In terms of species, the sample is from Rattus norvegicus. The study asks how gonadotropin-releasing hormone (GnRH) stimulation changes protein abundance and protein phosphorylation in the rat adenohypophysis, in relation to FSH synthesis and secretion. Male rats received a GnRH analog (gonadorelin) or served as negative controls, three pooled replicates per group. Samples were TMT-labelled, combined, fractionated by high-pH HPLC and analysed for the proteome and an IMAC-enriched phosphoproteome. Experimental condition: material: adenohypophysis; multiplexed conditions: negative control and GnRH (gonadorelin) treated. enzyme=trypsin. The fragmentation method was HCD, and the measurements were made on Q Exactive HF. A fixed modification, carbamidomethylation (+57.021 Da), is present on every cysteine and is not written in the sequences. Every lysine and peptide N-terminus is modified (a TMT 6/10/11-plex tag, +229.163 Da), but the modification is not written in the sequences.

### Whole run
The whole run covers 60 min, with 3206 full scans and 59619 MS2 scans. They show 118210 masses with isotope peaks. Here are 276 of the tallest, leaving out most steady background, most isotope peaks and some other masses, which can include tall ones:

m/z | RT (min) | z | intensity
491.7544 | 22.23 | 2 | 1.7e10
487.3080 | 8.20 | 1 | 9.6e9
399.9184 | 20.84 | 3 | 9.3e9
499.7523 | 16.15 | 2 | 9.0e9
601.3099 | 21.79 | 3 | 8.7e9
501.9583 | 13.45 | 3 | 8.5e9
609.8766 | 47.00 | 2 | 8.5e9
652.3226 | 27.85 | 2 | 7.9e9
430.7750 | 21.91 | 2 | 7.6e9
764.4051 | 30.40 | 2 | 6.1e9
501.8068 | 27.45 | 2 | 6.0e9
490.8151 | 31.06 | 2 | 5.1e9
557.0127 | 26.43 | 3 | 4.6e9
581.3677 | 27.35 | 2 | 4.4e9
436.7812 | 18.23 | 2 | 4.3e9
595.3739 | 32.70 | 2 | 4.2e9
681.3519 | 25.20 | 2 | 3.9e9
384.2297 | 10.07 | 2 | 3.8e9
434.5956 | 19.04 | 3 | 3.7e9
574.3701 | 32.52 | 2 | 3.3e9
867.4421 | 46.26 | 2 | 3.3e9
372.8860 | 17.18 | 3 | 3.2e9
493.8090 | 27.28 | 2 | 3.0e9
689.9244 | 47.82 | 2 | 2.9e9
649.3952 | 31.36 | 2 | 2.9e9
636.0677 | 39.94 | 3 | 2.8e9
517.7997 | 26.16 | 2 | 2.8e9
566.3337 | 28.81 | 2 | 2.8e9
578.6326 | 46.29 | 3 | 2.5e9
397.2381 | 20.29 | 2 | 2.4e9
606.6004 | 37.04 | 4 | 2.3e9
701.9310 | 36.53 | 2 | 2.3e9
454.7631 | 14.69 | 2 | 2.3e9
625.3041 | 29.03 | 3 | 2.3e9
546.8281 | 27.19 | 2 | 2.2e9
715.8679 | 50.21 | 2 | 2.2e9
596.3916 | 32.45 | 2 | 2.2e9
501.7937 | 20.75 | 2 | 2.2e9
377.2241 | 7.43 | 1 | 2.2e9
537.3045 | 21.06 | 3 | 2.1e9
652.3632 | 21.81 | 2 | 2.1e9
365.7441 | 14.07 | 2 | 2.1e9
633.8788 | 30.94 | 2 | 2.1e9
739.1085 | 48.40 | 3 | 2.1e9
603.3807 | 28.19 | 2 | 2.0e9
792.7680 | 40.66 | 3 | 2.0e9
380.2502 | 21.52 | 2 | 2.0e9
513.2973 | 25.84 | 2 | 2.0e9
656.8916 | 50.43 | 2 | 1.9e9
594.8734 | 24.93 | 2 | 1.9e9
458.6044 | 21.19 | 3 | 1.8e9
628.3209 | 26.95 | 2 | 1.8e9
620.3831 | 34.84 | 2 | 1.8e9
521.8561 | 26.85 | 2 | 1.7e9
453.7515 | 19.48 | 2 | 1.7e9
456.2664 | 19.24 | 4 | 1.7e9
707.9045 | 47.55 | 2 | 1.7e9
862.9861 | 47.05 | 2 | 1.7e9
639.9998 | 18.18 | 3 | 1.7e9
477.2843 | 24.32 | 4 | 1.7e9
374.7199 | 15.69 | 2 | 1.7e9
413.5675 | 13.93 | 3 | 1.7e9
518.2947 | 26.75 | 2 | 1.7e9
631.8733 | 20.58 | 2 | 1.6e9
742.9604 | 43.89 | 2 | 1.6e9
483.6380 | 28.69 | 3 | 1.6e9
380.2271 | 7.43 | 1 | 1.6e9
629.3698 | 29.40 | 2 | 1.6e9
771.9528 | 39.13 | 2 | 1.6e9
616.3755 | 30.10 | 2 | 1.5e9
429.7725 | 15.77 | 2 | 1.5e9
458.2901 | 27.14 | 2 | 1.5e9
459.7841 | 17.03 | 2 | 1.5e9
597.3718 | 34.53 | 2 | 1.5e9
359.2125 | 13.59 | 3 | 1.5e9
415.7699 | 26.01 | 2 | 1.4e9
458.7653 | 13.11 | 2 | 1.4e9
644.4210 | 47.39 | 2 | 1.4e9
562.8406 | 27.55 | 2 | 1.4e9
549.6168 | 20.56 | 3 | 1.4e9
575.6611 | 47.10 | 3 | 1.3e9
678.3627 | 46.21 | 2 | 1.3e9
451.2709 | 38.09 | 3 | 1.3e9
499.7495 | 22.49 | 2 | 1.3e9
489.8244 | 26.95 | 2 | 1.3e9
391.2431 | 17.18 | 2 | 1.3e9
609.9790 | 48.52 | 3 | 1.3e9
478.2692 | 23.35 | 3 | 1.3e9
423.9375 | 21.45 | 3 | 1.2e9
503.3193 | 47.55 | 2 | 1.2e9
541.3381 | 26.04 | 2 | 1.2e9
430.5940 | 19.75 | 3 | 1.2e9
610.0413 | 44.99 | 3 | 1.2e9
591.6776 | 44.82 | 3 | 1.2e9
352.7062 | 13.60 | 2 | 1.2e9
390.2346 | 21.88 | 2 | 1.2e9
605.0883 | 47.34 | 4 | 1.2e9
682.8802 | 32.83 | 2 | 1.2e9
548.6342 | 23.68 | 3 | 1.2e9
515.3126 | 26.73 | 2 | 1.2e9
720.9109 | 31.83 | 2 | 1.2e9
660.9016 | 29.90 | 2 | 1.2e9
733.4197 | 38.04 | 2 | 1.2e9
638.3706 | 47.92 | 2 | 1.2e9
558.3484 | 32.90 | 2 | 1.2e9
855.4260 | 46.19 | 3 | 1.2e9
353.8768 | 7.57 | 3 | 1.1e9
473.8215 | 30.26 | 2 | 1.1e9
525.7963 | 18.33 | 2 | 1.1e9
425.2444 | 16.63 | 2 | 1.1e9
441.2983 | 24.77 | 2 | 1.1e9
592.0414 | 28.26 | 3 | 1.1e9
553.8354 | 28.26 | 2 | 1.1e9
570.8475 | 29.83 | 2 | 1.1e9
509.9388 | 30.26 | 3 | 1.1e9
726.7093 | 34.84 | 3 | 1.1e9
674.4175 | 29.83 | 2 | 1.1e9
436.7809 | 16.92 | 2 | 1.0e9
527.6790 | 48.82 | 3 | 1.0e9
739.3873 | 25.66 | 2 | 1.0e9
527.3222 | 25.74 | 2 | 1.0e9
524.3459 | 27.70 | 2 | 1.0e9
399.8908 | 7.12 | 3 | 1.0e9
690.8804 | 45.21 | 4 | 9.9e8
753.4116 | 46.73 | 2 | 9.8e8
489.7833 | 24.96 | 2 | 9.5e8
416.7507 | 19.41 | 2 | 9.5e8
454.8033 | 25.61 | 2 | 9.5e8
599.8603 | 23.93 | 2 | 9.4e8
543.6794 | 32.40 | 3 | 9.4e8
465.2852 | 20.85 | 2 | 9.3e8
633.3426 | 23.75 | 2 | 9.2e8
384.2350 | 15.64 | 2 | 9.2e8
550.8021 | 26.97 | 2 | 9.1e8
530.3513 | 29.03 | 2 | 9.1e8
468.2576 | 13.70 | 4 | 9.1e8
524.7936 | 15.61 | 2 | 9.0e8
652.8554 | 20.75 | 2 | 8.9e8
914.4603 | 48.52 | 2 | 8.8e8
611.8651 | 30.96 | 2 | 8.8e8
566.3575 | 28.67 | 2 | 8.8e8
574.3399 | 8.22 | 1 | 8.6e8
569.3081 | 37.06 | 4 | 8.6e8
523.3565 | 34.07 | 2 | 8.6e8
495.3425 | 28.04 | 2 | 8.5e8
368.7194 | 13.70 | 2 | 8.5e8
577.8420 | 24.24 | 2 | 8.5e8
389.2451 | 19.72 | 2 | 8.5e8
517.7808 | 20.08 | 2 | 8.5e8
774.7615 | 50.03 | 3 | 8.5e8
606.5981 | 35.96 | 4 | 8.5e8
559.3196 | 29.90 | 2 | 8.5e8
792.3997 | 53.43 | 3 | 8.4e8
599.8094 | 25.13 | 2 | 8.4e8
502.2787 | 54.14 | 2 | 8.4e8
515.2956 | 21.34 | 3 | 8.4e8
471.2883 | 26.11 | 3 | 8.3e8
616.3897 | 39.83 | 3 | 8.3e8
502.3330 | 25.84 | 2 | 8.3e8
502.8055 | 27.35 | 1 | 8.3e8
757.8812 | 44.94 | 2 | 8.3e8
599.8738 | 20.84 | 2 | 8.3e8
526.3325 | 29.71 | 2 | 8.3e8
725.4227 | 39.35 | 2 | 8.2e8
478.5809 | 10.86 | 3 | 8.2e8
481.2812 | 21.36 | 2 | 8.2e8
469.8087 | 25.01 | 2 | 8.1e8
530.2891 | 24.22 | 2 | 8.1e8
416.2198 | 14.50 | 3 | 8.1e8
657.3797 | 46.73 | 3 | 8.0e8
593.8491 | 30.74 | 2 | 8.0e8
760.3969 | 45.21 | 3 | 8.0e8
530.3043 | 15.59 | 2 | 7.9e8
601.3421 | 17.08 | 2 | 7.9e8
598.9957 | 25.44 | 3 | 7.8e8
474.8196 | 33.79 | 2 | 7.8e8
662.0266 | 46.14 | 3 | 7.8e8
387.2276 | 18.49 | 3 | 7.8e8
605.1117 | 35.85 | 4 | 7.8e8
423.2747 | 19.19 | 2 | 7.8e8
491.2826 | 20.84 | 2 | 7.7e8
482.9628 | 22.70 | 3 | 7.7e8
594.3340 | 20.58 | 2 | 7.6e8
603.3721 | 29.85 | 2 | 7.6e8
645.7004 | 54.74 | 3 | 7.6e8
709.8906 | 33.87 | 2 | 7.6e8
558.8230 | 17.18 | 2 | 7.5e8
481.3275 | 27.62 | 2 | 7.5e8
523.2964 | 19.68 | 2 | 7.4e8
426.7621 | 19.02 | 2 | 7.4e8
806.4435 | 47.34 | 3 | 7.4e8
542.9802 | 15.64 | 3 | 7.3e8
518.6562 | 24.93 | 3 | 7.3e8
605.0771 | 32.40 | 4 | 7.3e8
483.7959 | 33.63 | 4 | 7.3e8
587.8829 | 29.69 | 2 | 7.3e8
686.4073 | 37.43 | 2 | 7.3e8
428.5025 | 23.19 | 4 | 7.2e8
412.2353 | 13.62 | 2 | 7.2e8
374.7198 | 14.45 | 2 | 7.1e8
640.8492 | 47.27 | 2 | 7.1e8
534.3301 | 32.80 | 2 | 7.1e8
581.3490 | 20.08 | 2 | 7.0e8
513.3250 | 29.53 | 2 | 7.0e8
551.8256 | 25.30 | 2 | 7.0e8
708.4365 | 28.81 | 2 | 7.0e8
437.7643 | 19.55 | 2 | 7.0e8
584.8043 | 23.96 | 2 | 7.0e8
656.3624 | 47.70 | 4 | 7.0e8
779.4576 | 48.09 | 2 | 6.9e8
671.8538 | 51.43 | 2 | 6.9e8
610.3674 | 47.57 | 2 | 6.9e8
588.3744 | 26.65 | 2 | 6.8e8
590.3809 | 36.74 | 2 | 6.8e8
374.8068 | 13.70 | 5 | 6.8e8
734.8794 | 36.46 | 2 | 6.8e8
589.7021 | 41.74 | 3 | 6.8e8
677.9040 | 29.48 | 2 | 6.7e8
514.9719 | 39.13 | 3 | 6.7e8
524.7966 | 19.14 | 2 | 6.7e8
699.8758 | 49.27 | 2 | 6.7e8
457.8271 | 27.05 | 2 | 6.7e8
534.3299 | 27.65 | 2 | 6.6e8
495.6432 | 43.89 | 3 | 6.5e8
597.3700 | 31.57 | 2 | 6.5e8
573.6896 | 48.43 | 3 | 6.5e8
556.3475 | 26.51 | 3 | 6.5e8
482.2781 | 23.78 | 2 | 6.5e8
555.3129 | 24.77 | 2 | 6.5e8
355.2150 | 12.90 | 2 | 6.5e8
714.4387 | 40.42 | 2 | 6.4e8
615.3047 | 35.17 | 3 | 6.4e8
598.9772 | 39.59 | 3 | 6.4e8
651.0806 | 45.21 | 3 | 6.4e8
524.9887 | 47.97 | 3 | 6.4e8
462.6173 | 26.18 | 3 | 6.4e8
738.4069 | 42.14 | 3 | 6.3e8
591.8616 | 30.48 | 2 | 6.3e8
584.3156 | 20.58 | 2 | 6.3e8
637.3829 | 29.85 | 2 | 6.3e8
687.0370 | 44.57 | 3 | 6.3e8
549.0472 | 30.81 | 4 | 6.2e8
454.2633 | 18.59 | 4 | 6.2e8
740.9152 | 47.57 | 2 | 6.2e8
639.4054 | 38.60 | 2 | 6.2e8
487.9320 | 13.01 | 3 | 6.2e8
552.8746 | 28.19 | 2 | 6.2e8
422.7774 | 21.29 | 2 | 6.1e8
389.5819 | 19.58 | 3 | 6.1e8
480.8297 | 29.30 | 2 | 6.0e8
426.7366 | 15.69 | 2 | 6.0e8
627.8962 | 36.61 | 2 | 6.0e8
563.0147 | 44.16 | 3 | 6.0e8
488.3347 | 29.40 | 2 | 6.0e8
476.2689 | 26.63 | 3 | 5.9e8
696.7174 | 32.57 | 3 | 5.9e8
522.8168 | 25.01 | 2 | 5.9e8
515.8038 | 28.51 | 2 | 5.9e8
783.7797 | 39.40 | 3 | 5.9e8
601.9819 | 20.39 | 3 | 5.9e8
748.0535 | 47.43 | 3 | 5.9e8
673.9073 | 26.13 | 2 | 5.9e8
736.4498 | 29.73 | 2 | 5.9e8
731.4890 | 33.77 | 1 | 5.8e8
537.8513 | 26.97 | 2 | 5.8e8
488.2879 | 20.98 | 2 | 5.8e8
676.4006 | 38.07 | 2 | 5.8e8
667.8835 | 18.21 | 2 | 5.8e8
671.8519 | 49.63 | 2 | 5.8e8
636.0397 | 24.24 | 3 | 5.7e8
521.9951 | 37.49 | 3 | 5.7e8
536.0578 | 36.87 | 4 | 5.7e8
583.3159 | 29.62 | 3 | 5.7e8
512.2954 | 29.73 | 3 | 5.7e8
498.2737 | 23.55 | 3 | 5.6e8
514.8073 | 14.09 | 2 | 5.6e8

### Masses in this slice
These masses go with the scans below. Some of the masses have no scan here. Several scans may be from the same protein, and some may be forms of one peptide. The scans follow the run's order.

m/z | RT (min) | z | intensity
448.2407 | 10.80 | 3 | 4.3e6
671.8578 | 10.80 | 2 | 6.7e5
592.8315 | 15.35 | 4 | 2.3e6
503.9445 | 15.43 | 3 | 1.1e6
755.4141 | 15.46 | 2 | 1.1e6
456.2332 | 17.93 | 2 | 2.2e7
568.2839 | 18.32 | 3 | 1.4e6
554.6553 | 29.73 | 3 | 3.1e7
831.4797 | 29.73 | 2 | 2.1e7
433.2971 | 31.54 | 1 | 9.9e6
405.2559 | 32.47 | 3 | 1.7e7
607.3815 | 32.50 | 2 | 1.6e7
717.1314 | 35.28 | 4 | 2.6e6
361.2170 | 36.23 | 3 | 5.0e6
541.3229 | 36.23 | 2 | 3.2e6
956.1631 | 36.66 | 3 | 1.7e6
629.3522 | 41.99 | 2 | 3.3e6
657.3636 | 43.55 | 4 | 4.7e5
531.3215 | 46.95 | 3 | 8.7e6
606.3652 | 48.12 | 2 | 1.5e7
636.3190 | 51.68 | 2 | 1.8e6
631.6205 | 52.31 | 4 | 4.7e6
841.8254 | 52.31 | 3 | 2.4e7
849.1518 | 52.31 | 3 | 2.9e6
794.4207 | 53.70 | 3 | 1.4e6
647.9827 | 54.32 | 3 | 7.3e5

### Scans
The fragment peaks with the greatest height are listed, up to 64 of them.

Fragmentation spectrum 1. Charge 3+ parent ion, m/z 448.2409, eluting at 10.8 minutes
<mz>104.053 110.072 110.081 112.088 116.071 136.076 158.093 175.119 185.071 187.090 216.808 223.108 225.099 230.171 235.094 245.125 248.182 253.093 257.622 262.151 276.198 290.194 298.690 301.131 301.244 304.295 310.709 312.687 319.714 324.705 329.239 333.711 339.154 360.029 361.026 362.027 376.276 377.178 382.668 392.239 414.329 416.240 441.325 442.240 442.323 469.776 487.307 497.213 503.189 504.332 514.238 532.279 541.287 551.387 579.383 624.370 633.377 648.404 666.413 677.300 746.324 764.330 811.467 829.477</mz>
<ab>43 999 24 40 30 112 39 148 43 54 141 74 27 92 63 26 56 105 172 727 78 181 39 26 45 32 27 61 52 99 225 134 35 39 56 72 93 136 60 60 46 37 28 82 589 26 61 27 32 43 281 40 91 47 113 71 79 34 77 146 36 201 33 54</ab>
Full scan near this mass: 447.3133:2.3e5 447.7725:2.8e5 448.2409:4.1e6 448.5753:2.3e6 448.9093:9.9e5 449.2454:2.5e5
Sequences that fit:
- VLHSYHDSR - almost certain
Source protein: Septin (Septin6, A0A8I6AA08)
Fragment matches:
- Imm-H, 110.072
- y2, 262.151
- b2, 442.323
- y4, 514.238
- b1, 329.239
- y6, 764.330
- b3 2+, 290.194
- y4 2+, 257.622
- y1, 175.119
- y5, 677.300
- y3, 377.178
- b4 2+, 333.711
- b3, 579.383
- Imm-Y, 136.076
- internal HD, 253.093
- b4-H2O 2+, 324.705
- cleaved tag, 230.171
- b7 2+, 541.287
- precursor-H2O 3+, 442.240
- b4, 666.413
- y6 2+, 382.668
- b5, 829.477
- a3, 551.387
- a2, 414.329
- a1, 301.244
- Imm-R-NH3, 112.088
- b7-H2O 2+, 532.279
- y1-NH3, 158.093
- y6-H2O, 746.324
- y5 2+, 339.154
- b4-H2O, 648.404
- b5-H2O, 811.467
- internal SYHD, 503.189
- y4-NH3, 497.213
- internal HS, 225.099
- y2-NH3, 245.125
- internal YH, 301.131

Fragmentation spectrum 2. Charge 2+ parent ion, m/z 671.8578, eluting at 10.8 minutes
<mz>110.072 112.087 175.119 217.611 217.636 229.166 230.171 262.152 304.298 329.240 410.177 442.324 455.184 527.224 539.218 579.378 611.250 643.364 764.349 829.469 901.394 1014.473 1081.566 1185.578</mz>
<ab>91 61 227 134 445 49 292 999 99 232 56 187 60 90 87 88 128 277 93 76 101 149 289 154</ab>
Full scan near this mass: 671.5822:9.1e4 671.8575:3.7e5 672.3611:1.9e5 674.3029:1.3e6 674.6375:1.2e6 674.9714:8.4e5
Same neutral mass as scan 1, at another charge and at about the same time. Shared peaks include scan 1's b1, b2, b3, y1 and y2.
Sequences that fit:
- VLHSYHDSR - almost certain
Source protein: Septin (Septin6, A0A8I6AA08)
Fragment matches:
- y2, 262.152
- cleaved tag, 230.171
- b7, 1081.566
- b1, 329.240
- y1, 175.119
- b2, 442.324
- y8, 1014.473
- y7, 901.394
- Imm-H, 110.072
- b3, 579.378
- Imm-R-NH3, 112.087

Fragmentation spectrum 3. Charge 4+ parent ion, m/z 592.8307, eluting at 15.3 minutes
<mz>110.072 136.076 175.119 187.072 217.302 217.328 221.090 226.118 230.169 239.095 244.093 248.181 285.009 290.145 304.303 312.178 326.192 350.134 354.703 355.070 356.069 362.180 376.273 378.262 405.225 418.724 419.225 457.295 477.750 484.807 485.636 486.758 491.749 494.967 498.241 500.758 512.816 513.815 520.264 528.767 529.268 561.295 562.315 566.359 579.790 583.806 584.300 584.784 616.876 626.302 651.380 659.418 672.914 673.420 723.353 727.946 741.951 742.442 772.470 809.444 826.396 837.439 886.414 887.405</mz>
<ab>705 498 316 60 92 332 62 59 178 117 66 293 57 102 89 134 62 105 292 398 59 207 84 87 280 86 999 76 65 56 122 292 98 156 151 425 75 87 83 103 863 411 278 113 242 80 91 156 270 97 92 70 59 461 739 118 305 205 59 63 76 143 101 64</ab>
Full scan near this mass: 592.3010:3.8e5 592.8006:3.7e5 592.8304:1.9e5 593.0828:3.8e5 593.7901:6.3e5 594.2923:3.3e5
Sequences that fit: unknown

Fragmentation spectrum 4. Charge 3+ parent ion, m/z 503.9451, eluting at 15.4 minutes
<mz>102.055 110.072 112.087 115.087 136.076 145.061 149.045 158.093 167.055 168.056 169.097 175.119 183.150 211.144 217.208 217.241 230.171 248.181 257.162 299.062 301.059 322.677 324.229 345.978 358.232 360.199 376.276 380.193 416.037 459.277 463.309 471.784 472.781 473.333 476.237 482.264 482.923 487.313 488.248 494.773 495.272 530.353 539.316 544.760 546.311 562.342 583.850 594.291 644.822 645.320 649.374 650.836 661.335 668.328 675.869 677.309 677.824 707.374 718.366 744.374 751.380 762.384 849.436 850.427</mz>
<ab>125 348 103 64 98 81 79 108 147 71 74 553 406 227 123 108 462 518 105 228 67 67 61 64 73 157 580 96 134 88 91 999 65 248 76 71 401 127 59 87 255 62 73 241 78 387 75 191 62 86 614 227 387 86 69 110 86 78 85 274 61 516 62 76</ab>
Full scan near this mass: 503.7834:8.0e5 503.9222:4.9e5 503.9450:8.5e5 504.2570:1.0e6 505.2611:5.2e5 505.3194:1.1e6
Sequences that fit:
- QTSDTVSGEK - almost certain
Source protein: Collagen alpha-3(VI) chain (Col6a3, A0A8I6AHL9)
Fragment matches:
- y4, 649.374
- y1, 376.276
- b5, 762.384
- cleaved tag, 230.171
- y3, 562.342
- b4, 661.335
- b5-H2O, 744.374
- y2-H2O, 487.313
- Imm-E, 102.055
- b2, 459.277
- b3, 546.311
- b1, 358.232

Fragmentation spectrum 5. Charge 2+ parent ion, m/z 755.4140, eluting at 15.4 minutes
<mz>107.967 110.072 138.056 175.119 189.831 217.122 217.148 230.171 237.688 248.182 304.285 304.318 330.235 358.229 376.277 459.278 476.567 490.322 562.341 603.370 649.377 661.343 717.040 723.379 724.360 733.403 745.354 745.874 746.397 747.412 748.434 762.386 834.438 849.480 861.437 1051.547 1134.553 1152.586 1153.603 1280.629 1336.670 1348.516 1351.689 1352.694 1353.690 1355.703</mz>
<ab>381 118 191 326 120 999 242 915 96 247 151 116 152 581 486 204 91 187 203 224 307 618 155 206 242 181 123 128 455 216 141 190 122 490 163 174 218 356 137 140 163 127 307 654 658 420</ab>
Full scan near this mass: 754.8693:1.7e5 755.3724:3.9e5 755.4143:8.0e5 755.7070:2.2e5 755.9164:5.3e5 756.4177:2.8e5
The same neutral mass as scan 4, in a different charge state and at about the same time. Recurring here: scan 4's b1, b2, b4, b5, y1, y3 and y4.
Sequences that fit:
- QTSDTVSGEK - almost certain
Source protein: Collagen alpha-3(VI) chain (Col6a3, A0A8I6AHL9)
Fragment matches:
- cleaved tag, 230.171
- b4, 661.343
- b1, 358.229
- y6, 849.480
- y1, 376.277
- precursor-H2O 2+, 746.397
- y9, 1152.586
- y4, 649.377
- b9, 1134.553
- b2, 459.278
- y3, 562.341
- b5, 762.386
- y8, 1051.547
- a1, 330.235
- y5, 748.434
- b5-NH3, 745.354

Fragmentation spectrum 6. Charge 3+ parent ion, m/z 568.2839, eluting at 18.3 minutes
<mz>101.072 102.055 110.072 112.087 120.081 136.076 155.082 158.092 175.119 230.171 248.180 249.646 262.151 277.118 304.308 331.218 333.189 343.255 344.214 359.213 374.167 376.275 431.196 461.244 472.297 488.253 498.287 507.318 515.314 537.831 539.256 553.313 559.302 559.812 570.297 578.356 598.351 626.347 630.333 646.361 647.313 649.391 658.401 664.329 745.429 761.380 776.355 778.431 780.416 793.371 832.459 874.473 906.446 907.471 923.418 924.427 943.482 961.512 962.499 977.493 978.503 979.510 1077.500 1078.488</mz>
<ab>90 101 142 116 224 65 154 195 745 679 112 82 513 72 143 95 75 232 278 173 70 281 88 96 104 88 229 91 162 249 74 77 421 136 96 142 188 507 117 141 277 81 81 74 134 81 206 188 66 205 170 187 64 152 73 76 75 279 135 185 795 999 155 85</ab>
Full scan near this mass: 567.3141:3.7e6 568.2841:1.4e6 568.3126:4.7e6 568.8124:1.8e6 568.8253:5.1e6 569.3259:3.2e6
Sequences that fit:
- GGPGQPGFEGEQGTR - almost certain
Source protein: Collagen alpha-3(VI) chain (Col6a3, A0A8I6AHL9)
Fragment matches:
- y1, 175.119
- cleaved tag, 230.171
- b5, 626.347
- b2, 344.214
- y6, 647.313
- b4, 498.287
- Imm-F, 120.081
- y7, 776.355
- y1-NH3, 158.092
- a5, 598.351
- y10, 1077.500
- Imm-R-NH3, 112.087
- Imm-E, 102.055
- y4, 461.244
- Imm-Q, 101.072
- internal PGFE, 431.196
- y8 13C, 924.427
- y3, 333.189
- y10 2+, 539.256
- y8, 923.418
- b7, 780.416

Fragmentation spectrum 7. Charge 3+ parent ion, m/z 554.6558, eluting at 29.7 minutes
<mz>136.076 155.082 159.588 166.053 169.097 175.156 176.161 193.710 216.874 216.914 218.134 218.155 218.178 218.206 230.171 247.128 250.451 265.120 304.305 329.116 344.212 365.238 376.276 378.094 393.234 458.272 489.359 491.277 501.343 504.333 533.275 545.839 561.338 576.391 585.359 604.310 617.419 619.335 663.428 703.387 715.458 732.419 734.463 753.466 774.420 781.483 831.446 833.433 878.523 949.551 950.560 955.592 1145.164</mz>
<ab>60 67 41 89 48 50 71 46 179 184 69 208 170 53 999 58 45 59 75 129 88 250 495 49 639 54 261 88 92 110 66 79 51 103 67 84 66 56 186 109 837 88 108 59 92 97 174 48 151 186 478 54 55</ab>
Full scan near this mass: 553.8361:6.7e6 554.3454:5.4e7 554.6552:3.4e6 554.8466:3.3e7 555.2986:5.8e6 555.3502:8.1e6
Sequences that fit:
- STDAVAGPASSLK - almost certain
Source protein: Collagen alpha-3(VI) chain (Col6a3, A0A8I6AHL9)
Fragment matches:
- cleaved tag, 230.171
- y1, 376.276
- y2, 489.359
- y4, 663.428
- b7, 831.446
- b5, 703.387
- y5, 734.463
- y3, 576.391
- b6, 774.420
- b4, 604.310
- b3, 533.275

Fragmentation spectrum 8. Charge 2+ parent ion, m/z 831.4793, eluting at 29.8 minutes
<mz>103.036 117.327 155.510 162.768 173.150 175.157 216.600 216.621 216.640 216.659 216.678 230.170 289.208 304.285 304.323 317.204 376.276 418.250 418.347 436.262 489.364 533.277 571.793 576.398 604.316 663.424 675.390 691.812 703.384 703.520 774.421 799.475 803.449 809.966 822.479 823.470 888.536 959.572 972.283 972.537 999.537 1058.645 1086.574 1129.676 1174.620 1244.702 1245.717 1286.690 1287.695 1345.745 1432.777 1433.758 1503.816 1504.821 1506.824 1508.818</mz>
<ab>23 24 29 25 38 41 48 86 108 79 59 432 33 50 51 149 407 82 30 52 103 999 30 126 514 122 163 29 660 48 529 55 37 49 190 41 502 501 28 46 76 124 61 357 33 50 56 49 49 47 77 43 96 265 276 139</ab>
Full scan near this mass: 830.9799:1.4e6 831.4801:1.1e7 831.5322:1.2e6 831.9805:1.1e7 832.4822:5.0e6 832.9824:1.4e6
The same neutral mass as scan 7, in a different charge state and at about the same time. Recurring here: that scan's b3, b4, b5, b6, y1, y2, y3 and y4.
Sequences that fit:
- STDAVAGPASSLK - almost certain
Source protein: Collagen alpha-3(VI) chain (Col6a3, A0A8I6AHL9)
Fragment matches:
- b3, 533.277
- b5, 703.384
- b6, 774.421
- b4, 604.316
- y7, 888.536
- y8, 959.572
- cleaved tag, 230.170
- y1, 376.276
- y10, 1129.676
- precursor-H2O 2+, 822.479
- a5, 675.390
- b1, 317.204
- y3, 576.398
- y9, 1058.645
- y4, 663.424
- y2, 489.364
- b2, 418.250
- b9, 999.537
- b10, 1086.574
- y7-NH3 2+, 436.262
- y11, 1244.702
- b12 13C, 1287.695
- b12, 1286.690
- y12, 1345.745
- a1, 289.208

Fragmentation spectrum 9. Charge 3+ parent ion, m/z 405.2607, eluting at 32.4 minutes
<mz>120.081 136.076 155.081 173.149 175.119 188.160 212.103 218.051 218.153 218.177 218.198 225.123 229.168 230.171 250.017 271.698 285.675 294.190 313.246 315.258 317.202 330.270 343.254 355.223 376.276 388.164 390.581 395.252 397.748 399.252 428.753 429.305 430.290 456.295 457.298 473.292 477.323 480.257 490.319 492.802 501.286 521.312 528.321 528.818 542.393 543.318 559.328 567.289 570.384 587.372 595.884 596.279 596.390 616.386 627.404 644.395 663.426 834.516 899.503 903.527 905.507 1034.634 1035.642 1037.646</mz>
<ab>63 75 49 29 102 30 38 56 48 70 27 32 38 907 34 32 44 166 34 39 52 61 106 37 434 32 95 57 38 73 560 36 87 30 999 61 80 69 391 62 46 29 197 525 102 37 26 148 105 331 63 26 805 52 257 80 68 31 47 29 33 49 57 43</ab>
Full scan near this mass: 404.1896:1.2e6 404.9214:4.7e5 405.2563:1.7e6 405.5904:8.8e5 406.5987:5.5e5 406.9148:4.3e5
Sequences that fit:
- LNIGPNK - almost certain
Source protein: Collagen alpha-3(VI) chain (Col6a3, A0A8I6AHL9)
Fragment matches:
- b2, 457.298
- cleaved tag, 230.171
- y1, 376.276
- y2, 490.319
- y3, 587.372
- b4, 627.404
- y3 2+, 294.190
- b1, 343.254
- b3, 570.384
- a3, 542.393
- y4, 644.395
- y2-NH3, 473.292
- y3-NH3 2+, 285.675
- a1, 315.258
- a2, 429.305

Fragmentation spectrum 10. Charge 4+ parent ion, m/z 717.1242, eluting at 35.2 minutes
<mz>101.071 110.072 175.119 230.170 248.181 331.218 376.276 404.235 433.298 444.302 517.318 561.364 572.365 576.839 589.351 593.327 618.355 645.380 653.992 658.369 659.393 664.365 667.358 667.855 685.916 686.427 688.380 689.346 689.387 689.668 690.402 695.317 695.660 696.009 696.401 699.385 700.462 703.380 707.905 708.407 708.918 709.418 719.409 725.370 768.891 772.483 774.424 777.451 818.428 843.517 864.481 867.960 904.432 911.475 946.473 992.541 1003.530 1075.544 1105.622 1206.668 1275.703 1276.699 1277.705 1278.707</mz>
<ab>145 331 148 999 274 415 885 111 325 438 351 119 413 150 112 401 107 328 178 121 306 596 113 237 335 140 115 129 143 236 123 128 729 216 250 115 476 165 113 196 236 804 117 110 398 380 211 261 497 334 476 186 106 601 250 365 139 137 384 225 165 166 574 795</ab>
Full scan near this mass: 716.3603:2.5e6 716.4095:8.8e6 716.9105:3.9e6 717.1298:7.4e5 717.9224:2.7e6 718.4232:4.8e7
Sequences that fit:
- SSIQENGVSVVSDKDEDSLAATR - highly likely
Source protein: tRNA methyltransferase 10 homolog C (Trmt10c, Q5U2R4)
Fragment matches:
- cleaved tag, 230.170
- y15 2+, 911.475
- y13 2+, 818.428
- y12 2+, 768.891
- b3, 517.318
- b4, 645.380
- y10 2+, 667.855
- b5, 774.424
- y14 2+, 867.960
- y1, 175.119
- Imm-Q, 101.071
- b2, 404.235
- y11 2+, 725.370
- y6, 618.355

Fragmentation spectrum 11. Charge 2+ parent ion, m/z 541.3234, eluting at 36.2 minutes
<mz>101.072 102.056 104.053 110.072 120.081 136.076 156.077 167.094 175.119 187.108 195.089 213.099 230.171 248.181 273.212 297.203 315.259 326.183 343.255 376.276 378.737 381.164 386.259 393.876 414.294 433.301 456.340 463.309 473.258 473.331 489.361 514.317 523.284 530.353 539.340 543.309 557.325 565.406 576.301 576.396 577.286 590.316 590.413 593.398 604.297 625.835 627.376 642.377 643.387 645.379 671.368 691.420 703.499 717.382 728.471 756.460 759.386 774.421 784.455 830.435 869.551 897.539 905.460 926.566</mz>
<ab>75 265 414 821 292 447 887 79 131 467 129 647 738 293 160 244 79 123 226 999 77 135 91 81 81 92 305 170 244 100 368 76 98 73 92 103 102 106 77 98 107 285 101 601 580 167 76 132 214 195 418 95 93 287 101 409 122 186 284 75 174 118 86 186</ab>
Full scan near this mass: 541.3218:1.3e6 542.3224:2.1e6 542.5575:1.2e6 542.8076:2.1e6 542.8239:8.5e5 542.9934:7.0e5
Sequences that fit:
- LLHYLGH - almost certain
Source protein: Pyruvate carboxylase, mitochondrial (Pc, P52873)
Fragment matches:
- y1, 156.077
- Imm-H, 110.072
- cleaved tag, 230.171
- y2, 213.099
- b3, 593.398
- Imm-Y, 136.076
- b4, 756.460
- b2, 456.340
- b1, 343.255
- b6, 926.566
- b5, 869.551
- y2-H2O, 195.089
- y3, 326.183
- a3, 565.406
- a4, 728.471
- a1, 315.259
- b4 2+, 378.737

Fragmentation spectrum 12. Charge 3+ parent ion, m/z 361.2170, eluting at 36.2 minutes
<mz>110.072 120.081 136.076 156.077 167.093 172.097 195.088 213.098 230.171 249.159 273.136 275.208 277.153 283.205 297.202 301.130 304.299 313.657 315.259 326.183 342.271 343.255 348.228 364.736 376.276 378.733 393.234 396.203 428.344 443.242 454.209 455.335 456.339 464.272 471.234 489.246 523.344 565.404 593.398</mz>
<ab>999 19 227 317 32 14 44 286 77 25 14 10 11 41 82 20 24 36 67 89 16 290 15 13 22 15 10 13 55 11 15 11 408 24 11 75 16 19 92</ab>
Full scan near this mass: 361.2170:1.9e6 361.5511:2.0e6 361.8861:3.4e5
The same neutral mass as scan 11, at another charge and at about the same time. Recurring here: that scan's b1, b2, b3, b4 2+, y1, y2 and y3.
Sequences that fit:
- LLHYLGH - almost certain
Source protein: Pyruvate carboxylase, mitochondrial (Pc, P52873)
Fragment matches:
- Imm-H, 110.072
- b2, 456.339
- y1, 156.077
- b1, 343.255
- y2, 213.098
- Imm-Y, 136.076
- b3, 593.398
- y3, 326.183
- b3 2+, 297.202
- cleaved tag, 230.171
- y4, 489.246
- a1, 315.259
- a2, 428.344
- y2-H2O, 195.088
- y5 2+, 313.657
- internal YL-CO, 249.159
- internal HY, 301.130
- a3, 565.404
- b4 2+, 378.733
- internal HY-CO, 273.136
- internal YL, 277.153
- y4-H2O, 471.234

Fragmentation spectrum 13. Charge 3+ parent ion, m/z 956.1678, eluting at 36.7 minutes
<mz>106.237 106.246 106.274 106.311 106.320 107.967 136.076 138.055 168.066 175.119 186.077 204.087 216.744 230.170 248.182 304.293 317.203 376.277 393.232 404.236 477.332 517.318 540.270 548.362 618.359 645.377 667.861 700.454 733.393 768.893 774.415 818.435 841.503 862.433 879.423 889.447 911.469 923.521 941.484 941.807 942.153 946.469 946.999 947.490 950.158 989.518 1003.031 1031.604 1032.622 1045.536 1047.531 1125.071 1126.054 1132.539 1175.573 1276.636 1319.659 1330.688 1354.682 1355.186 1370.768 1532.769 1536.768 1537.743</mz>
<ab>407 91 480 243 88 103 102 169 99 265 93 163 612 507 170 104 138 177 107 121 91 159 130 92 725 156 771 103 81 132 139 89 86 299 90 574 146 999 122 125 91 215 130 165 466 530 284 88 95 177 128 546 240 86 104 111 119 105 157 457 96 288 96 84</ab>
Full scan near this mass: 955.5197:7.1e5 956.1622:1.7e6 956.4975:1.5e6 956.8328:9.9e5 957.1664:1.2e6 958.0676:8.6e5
Relative to scan 10, this peptide measures about 1.01 Da heavier. Recurring here: that scan's b4, b5, y1, y6, y10 2+, y12 2+, y13 2+ and y15 2+.
Sequences that fit:
- SSIQEN(deam)GVSVVSDKDEDSLAATR - almost certain
Source protein: tRNA methyltransferase 10 homolog C (Trmt10c, Q5U2R4)
Fragment matches:
- y10 2+, 667.861
- y6, 618.359
- b6, 889.447
- b17 2+, 1125.071
- y17 2+, 989.518
- cleaved tag, 230.170
- precursor-H2O 3+, 950.158
- y8, 862.433
- b13, 1532.769
- b15 2+, 1003.031
- y1, 175.119
- b7, 946.469
- b8, 1045.536
- b3, 517.318
- b4, 645.377
- y15 2+, 911.469
- b5, 774.415
- b1, 317.203
- y12 2+, 768.893
- b2, 404.236
- y20 2+, 1175.573
- y12, 1536.768
- y13 2+, 818.435
- y7, 733.393

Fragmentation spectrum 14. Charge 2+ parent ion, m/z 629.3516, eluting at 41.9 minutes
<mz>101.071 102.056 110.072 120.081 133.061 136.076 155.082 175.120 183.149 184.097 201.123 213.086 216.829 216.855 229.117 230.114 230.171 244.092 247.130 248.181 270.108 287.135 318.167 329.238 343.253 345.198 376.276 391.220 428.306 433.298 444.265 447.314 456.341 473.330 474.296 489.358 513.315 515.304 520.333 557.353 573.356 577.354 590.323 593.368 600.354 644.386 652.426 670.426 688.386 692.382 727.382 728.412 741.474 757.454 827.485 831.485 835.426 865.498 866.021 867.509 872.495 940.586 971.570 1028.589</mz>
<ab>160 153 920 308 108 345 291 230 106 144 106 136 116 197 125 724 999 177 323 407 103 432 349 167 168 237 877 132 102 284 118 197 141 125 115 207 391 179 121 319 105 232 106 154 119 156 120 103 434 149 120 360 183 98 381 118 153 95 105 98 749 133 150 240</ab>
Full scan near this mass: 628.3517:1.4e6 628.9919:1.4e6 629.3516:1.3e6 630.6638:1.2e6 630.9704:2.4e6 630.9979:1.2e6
Sequences that fit:
- VVESLDVGPN - almost certain
Source protein: Collagen alpha-3(VI) chain (Col6a3, A0A8I6AHL9)
Fragment matches:
- cleaved tag, 230.171
- b6, 872.495
- y2, 230.114
- y3, 287.135
- b3, 557.353
- b8, 1028.589
- b1, 329.238
- b4, 644.386
- Imm-E, 102.056
- b7, 971.570
- y2-NH3, 213.086
- y1, 133.061
- y3-NH3, 270.108
- b2, 428.306
- b5, 757.454

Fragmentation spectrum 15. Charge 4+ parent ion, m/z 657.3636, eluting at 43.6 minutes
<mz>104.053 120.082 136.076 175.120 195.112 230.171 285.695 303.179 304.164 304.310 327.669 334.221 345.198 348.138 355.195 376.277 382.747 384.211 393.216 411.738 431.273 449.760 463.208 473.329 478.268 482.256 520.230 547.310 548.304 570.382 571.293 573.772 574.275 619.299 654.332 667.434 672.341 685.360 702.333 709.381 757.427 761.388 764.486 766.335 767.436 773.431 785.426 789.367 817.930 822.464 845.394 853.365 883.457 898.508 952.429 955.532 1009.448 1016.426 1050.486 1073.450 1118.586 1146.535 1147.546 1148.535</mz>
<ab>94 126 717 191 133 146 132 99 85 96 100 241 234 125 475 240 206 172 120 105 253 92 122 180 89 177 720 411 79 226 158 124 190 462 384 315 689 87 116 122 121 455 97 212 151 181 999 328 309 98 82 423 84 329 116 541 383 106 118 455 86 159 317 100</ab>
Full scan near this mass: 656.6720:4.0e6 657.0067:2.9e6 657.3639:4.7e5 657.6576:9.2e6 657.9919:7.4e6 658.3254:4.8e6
Sequences that fit:
- KYPMDPDSELMPPPPPK - almost certain
Source protein: mRNA-capping enzyme (Rngtt, A6IIL7)
Fragment matches:
- Imm-Y, 136.076
- b9 2+, 761.388
- b5 2+, 547.310
- y4, 667.434
- b10 2+, 817.930
- y6 2+, 431.273
- y4 2+, 334.221
- y1, 376.277
- y3, 570.382
- y5 2+, 382.747
- y2, 473.329
- cleaved tag, 230.171
- y3 2+, 285.695
- y5, 764.486
- Imm-M, 104.053
- b11 2+, 883.457
Likely interfering peptide: DPETLLGYSM(ox)VGCQR (3+), giving y1 175.120, y2 303.179, y3 463.208, y4 520.230, b3 571.293, y5 619.299, b4 672.341, y6 766.335, b5 785.426, y7 853.365, b6 898.508, b7 955.532, y8 1016.426, y9 1073.450

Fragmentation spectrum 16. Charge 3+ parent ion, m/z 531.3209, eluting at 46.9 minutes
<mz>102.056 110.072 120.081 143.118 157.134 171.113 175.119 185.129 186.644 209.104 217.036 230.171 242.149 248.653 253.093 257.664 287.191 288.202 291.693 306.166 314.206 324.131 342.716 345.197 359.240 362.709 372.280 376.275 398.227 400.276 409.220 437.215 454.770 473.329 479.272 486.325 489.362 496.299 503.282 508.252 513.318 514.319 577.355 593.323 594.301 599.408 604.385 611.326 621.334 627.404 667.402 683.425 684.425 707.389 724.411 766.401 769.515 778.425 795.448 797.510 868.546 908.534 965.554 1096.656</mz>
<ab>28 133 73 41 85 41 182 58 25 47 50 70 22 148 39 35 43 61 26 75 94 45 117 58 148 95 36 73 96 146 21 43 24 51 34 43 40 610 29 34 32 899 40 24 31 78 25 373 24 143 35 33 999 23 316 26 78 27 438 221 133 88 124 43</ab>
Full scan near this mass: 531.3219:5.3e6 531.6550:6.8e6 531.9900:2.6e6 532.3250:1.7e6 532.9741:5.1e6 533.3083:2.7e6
Sequences that fit:
- GLNLGLALDHALR - almost certain
Source protein: Collagen alpha-3(VI) chain (Col6a3, A0A8I6AHL9)
Fragment matches:
- b5, 684.425
- b3, 514.319
- y4, 496.299
- y7, 795.448
- y5, 611.326
- y6, 724.411
- b6, 797.510
- y1, 175.119
- y4 2+, 248.653
- y3, 359.240
- b2, 400.276
- b4, 627.404
- b7, 868.546
- Imm-H, 110.072
- y9, 965.554
- y7 2+, 398.227
- y6 2+, 362.709
- y8, 908.534
- internal LA-CO, 157.134
- a6, 769.515
- a4, 599.408
- y5 2+, 306.166
- cleaved tag, 230.171
- y2, 288.202
- internal LA, 185.129
- internal HA, 209.104
- internal DHA, 324.131
- a3, 486.325
- b9, 1096.656
- internal ALDH, 437.215
- b1, 287.191
- internal LG, 171.113
- internal LG-CO, 143.118
- internal DH, 253.093
- a2, 372.280
- b5-NH3, 667.402
- y4-NH3, 479.272
- y5-NH3, 594.301
- y7-NH3, 778.425
- y8 2+, 454.770
- y6-NH3, 707.389
- internal GLA, 242.149

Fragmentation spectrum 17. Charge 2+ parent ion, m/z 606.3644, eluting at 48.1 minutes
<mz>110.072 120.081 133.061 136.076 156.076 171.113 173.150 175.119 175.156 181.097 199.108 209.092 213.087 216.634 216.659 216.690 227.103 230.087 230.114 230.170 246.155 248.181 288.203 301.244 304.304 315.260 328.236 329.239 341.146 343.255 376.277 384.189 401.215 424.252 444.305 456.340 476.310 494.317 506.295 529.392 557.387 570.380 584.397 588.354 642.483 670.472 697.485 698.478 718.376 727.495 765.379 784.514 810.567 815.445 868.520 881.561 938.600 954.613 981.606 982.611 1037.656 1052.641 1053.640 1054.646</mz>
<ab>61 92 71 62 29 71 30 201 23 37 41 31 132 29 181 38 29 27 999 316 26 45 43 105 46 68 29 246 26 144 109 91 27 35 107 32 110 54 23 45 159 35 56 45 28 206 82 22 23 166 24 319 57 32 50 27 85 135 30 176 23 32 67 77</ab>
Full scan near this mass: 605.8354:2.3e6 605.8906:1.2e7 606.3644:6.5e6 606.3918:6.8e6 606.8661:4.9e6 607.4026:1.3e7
Sequences that fit:
- LTLLGGPTPN - almost certain
Source protein: Collagen alpha-3(VI) chain (Col6a3, A0A8I6AHL9)
Fragment matches:
- y2, 230.114
- b6, 784.514
- cleaved tag, 230.170
- b4, 670.472
- b8, 982.611
- b5, 727.495
- b3, 557.387
- b1, 343.255
- y2-NH3, 213.087
- b2, 444.305
- y1, 133.061
- internal LG, 171.113
- a1, 315.260
- a3, 529.392
- internal PT, 199.108
- internal PT-H2O, 181.097
- b7, 881.561

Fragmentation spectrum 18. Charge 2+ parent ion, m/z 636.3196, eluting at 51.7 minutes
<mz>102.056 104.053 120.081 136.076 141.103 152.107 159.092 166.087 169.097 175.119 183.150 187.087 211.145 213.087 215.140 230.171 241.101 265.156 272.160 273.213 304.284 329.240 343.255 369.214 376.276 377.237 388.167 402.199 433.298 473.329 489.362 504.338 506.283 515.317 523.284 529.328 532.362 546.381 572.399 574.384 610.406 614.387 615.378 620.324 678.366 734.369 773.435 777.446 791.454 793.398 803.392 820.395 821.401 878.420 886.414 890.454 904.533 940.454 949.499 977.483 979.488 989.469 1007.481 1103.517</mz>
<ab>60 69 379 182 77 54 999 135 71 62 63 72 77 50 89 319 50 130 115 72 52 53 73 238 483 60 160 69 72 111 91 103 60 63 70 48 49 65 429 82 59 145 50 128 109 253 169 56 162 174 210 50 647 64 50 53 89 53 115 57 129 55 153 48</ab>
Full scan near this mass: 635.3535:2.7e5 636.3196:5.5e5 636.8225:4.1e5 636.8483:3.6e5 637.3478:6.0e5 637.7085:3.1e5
Sequences that fit:
- FENNSWVF - almost certain
Source protein: mRNA-capping enzyme (Rngtt, A6IIL7)
Fragment matches:
- Imm-W, 159.092
- b5, 821.401
- Imm-F, 120.081
- cleaved tag, 230.171
- b4, 734.369
- b5-H2O, 803.392
- b6, 1007.481
- y1, 166.087
- y2, 265.156
- a6, 979.488
- b3, 620.324
- Imm-E, 102.056
- b2, 506.283
- b1, 377.237
- b6-H2O, 989.469

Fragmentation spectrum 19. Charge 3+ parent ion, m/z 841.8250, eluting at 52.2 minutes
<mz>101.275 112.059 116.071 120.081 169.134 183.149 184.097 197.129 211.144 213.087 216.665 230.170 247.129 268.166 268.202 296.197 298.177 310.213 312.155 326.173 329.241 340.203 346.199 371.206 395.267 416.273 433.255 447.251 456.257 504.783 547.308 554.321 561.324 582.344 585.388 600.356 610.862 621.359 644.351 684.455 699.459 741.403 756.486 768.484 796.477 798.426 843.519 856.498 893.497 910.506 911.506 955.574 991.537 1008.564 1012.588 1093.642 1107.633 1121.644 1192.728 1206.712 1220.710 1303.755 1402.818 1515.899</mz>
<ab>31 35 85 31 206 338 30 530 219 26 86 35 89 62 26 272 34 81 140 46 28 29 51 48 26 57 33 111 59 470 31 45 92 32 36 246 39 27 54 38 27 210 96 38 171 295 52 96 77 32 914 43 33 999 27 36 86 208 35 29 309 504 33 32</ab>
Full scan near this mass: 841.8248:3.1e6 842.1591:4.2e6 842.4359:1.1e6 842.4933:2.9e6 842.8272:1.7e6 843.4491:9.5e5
Sequences that fit:
- VSPSPVDPIVPVVPIGPPPAGFR - almost certain
Source protein: Pyruvate carboxylase, mitochondrial (Pc, P52873)
Fragment matches:
- b8, 1008.564
- b7, 911.506
- internal PV, 197.129
- y13, 1303.755
- y10 2+, 504.783
- internal PI-CO, 183.149
- b10, 1220.710
- y8, 798.426
- internal VPV, 296.197
- b4, 600.356
- internal PI, 211.144
- y7, 741.403
- b9, 1121.644
- internal PV-CO, 169.134
- b6, 796.477
- internal PVD, 312.155
- y11, 1107.633
- internal PIV, 310.213
- b7-H2O, 893.497
- internal PIG, 268.166
- y9 2+, 456.257
- b2, 416.273
- y6, 644.351
- y7 2+, 371.206
- internal DPI, 326.173
- y11 2+, 554.321
- a6, 768.484
- a9, 1093.642
- cleaved tag, 230.170
- y10-NH3, 991.537
- y14, 1402.818
- b13, 1515.899
- b4-H2O, 582.344
- Imm-F, 120.081
- y5, 547.308
- y12, 1206.712
- b1, 329.241
- internal PVDPIV, 621.359
- internal VPVV, 395.267
- internal DP, 213.087

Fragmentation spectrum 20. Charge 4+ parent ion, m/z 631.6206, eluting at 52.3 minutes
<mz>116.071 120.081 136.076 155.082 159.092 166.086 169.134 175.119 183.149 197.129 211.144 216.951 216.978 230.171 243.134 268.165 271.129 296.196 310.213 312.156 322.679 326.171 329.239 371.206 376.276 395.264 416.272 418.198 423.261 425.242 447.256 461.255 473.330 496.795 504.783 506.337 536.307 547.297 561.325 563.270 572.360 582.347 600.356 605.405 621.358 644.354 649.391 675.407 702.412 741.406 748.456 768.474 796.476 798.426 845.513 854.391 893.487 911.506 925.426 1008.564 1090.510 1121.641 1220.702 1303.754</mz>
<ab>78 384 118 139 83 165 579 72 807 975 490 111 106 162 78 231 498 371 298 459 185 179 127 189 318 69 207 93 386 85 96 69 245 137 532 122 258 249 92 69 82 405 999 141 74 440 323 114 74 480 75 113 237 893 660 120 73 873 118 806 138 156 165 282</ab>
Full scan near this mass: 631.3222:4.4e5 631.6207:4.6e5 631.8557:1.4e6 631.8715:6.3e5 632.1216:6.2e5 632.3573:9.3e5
The same neutral mass as scan 19, in a different charge state and at about the same time. Shared peaks include scan 19's b10, y5, y6, y7, y7 2+, y8, y10 2+ and y13.
Sequences that fit:
- VSPSPVDPIVPVVPIGPPPAGFR - almost certain
Source protein: Pyruvate carboxylase, mitochondrial (Pc, P52873)
Fragment matches:
- b4, 600.356
- internal PV, 197.129
- y8, 798.426
- b7, 911.506
- internal PI-CO, 183.149
- b8, 1008.564
- internal PV-CO, 169.134
- y10 2+, 504.783
- internal PI, 211.144
- y7, 741.406
- internal PVD, 312.156
- y6, 644.354
- b4-H2O, 582.347
- Imm-F, 120.081
- internal VPV, 296.196
- internal PIV, 310.213
- y13, 1303.754
- y5, 547.297
- b6, 796.476
- internal PIG, 268.165
- b2, 416.272
- y7 2+, 371.206
- y6 2+, 322.679
- internal DPI, 326.171
- b10, 1220.702
- cleaved tag, 230.171
- b9, 1121.641
- internal PIVPVV, 605.405
- internal GP, 155.082
- b1, 329.239
- internal PIVPV, 506.337
- internal VDPI, 425.242
- a4, 572.360
- internal PVDPIV, 621.358
- b7-H2O, 893.487
- y1, 175.119
- internal VPVV, 395.264

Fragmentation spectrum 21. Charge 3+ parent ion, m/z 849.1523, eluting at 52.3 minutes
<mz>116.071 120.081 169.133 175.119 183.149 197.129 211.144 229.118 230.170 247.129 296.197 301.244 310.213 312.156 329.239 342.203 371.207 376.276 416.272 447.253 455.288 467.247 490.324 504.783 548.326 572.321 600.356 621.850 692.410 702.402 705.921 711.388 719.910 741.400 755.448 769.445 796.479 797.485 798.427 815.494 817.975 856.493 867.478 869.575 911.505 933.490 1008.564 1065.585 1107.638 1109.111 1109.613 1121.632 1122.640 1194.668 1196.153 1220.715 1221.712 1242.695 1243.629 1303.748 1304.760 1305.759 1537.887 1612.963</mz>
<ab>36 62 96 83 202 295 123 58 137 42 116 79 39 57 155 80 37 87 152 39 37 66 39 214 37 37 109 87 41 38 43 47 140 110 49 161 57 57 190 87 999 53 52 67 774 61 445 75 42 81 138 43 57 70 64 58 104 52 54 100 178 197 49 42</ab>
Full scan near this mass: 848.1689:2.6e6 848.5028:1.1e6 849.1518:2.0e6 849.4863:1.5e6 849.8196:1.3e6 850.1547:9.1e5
Compared with scan 20, this peptide measures about 21.98 Da heavier. The peaks in common include that scan's b4, b6, y1, y7, y7 2+, y8, y10 2+ and y13. Moved by the same mass: scan 20's b7 to 933.490, b10 to 1242.695.
Sequences that fit:
- VSPSPVDPIVPVVPIGPPPAGFR with a sodium ion in place of a proton (+21.982 Da) (unlocalised) - highly likely
Source protein: Pyruvate carboxylase, mitochondrial (Pc, P52873)
Fragment matches:
- y9, 911.505
- y10, 1008.564
- y10 2+, 504.783
- y8, 798.427
- b1, 329.239
- b2, 416.272
- y22 2+ 13C, 1109.613
- cleaved tag, 230.170
- internal VPV, 296.197
- y7, 741.400
- b4, 600.356
- y13, 1303.748
- y1, 175.119
- y22 2+, 1109.111
- a1, 301.244
- y21 2+, 1065.585
- Imm-F, 120.081
- b7, 933.490
- b6 13C, 797.485
- b6, 796.479
- b10, 1242.695
- b13, 1537.887
- y16, 1612.963
- y11, 1107.638
- internal PIV, 310.213
- y7 2+, 371.207

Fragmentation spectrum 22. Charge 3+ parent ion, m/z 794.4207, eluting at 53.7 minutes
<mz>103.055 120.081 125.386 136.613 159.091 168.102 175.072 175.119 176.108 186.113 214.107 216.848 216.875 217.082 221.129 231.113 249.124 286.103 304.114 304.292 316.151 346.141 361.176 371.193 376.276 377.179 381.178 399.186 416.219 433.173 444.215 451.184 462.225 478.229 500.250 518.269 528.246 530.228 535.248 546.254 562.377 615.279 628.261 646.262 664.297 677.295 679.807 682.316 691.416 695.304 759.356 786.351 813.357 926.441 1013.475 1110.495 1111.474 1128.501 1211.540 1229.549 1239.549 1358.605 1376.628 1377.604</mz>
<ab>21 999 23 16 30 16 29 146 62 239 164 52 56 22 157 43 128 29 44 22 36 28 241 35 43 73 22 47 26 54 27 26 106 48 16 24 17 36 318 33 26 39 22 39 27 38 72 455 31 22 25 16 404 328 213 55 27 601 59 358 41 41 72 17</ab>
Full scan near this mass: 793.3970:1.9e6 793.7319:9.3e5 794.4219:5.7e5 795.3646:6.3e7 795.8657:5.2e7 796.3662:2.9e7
Sequences that fit:
- GSSGPEANVFSEWLESVK - less likely
- PAPCALCPGRWALRSDAPR at M+1 - less likely
Source protein: Complement component C6 (C6, Q811M5), if the peptide is right
Fragment matches (first sequence):
- Imm-F, 120.081
- y1, 376.276
- y4, 691.416
- Imm-W, 159.091
- y3, 562.377
- b4, 518.269

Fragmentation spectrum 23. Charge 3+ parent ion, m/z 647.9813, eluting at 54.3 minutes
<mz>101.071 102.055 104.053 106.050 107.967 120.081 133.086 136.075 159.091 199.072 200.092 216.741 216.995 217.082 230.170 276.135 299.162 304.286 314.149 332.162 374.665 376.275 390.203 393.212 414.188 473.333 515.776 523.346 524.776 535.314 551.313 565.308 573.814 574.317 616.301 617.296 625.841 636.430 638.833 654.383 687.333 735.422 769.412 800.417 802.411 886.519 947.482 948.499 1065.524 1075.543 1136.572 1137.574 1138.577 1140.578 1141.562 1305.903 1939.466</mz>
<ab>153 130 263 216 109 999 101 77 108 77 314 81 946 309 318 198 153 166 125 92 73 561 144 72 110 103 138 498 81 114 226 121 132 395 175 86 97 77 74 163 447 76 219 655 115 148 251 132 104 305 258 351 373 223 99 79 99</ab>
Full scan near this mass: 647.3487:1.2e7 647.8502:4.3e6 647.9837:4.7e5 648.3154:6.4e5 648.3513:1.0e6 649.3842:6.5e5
Sequences that fit: unassigned

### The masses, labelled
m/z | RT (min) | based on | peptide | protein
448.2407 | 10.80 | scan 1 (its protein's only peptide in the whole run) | VLHSYHDSR | Septin6 (rests on one peptide)
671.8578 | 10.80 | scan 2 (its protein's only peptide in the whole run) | VLHSYHDSR | Septin6 (rests on one peptide)
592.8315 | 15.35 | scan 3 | unknown | -
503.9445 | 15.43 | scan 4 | QTSDTVSGEK | Col6a3
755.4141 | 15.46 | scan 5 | QTSDTVSGEK | Col6a3
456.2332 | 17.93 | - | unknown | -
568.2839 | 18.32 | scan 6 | GGPGQPGFEGEQGTR | Col6a3
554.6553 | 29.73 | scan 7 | STDAVAGPASSLK | Col6a3
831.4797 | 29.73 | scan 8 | STDAVAGPASSLK | Col6a3
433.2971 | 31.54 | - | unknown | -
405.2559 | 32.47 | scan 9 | LNIGPNK | Col6a3
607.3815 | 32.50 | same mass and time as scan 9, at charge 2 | LNIGPNK | Col6a3
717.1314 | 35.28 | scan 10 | SSIQENGVSVVSDKDEDSLAATR | Trmt10c
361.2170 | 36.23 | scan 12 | LLHYLGH | Pc
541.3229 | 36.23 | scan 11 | LLHYLGH | Pc
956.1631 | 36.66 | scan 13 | SSIQEN(deam)GVSVVSDKDEDSLAATR | Trmt10c
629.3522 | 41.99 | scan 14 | VVESLDVGPN | Col6a3
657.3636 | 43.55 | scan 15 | KYPMDPDSELMPPPPPK | Rngtt
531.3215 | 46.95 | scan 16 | GLNLGLALDHALR | Col6a3
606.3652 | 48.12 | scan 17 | LTLLGGPTPN | Col6a3
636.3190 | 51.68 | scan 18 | FENNSWVF | Rngtt
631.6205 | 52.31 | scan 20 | VSPSPVDPIVPVVPIGPPPAGFR | Pc
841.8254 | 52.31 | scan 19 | VSPSPVDPIVPVVPIGPPPAGFR | Pc
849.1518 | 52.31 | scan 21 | VSPSPVDPIVPVVPIGPPPAGFR and a sodium ion in place of a proton (+21.982 Da), position not fixed by the fragments | Pc
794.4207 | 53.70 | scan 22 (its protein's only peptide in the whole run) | GSSGPEANVFSEWLESVK (only a guess) | C6, if the peptide is right (rests on one peptide)
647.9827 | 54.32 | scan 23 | unknown | -

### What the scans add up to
- Scans 4, 5, 6, 7, 8, 9, 14, 16 and 17: 7 peptides of Collagen alpha-3(VI) chain (Col6a3, A0A8I6AHL9). These scans cover residues 913-925, 952-964, 1017-1026, 1052-1061, 1096-1105, 1464-1470 and 2210-2224 of its 3316 residues.
- Scans 11, 12, 19, 20 and 21: 2 peptides of Pyruvate carboxylase, mitochondrial (Pc, P52873). These scans cover residues 500-506 and 520-542 of its 1178 residues.
- Scans 15 and 18: 2 peptides of mRNA-capping enzyme (Rngtt, A6IIL7). These scans cover residues 519-526 and 575-591 of its 597 residues.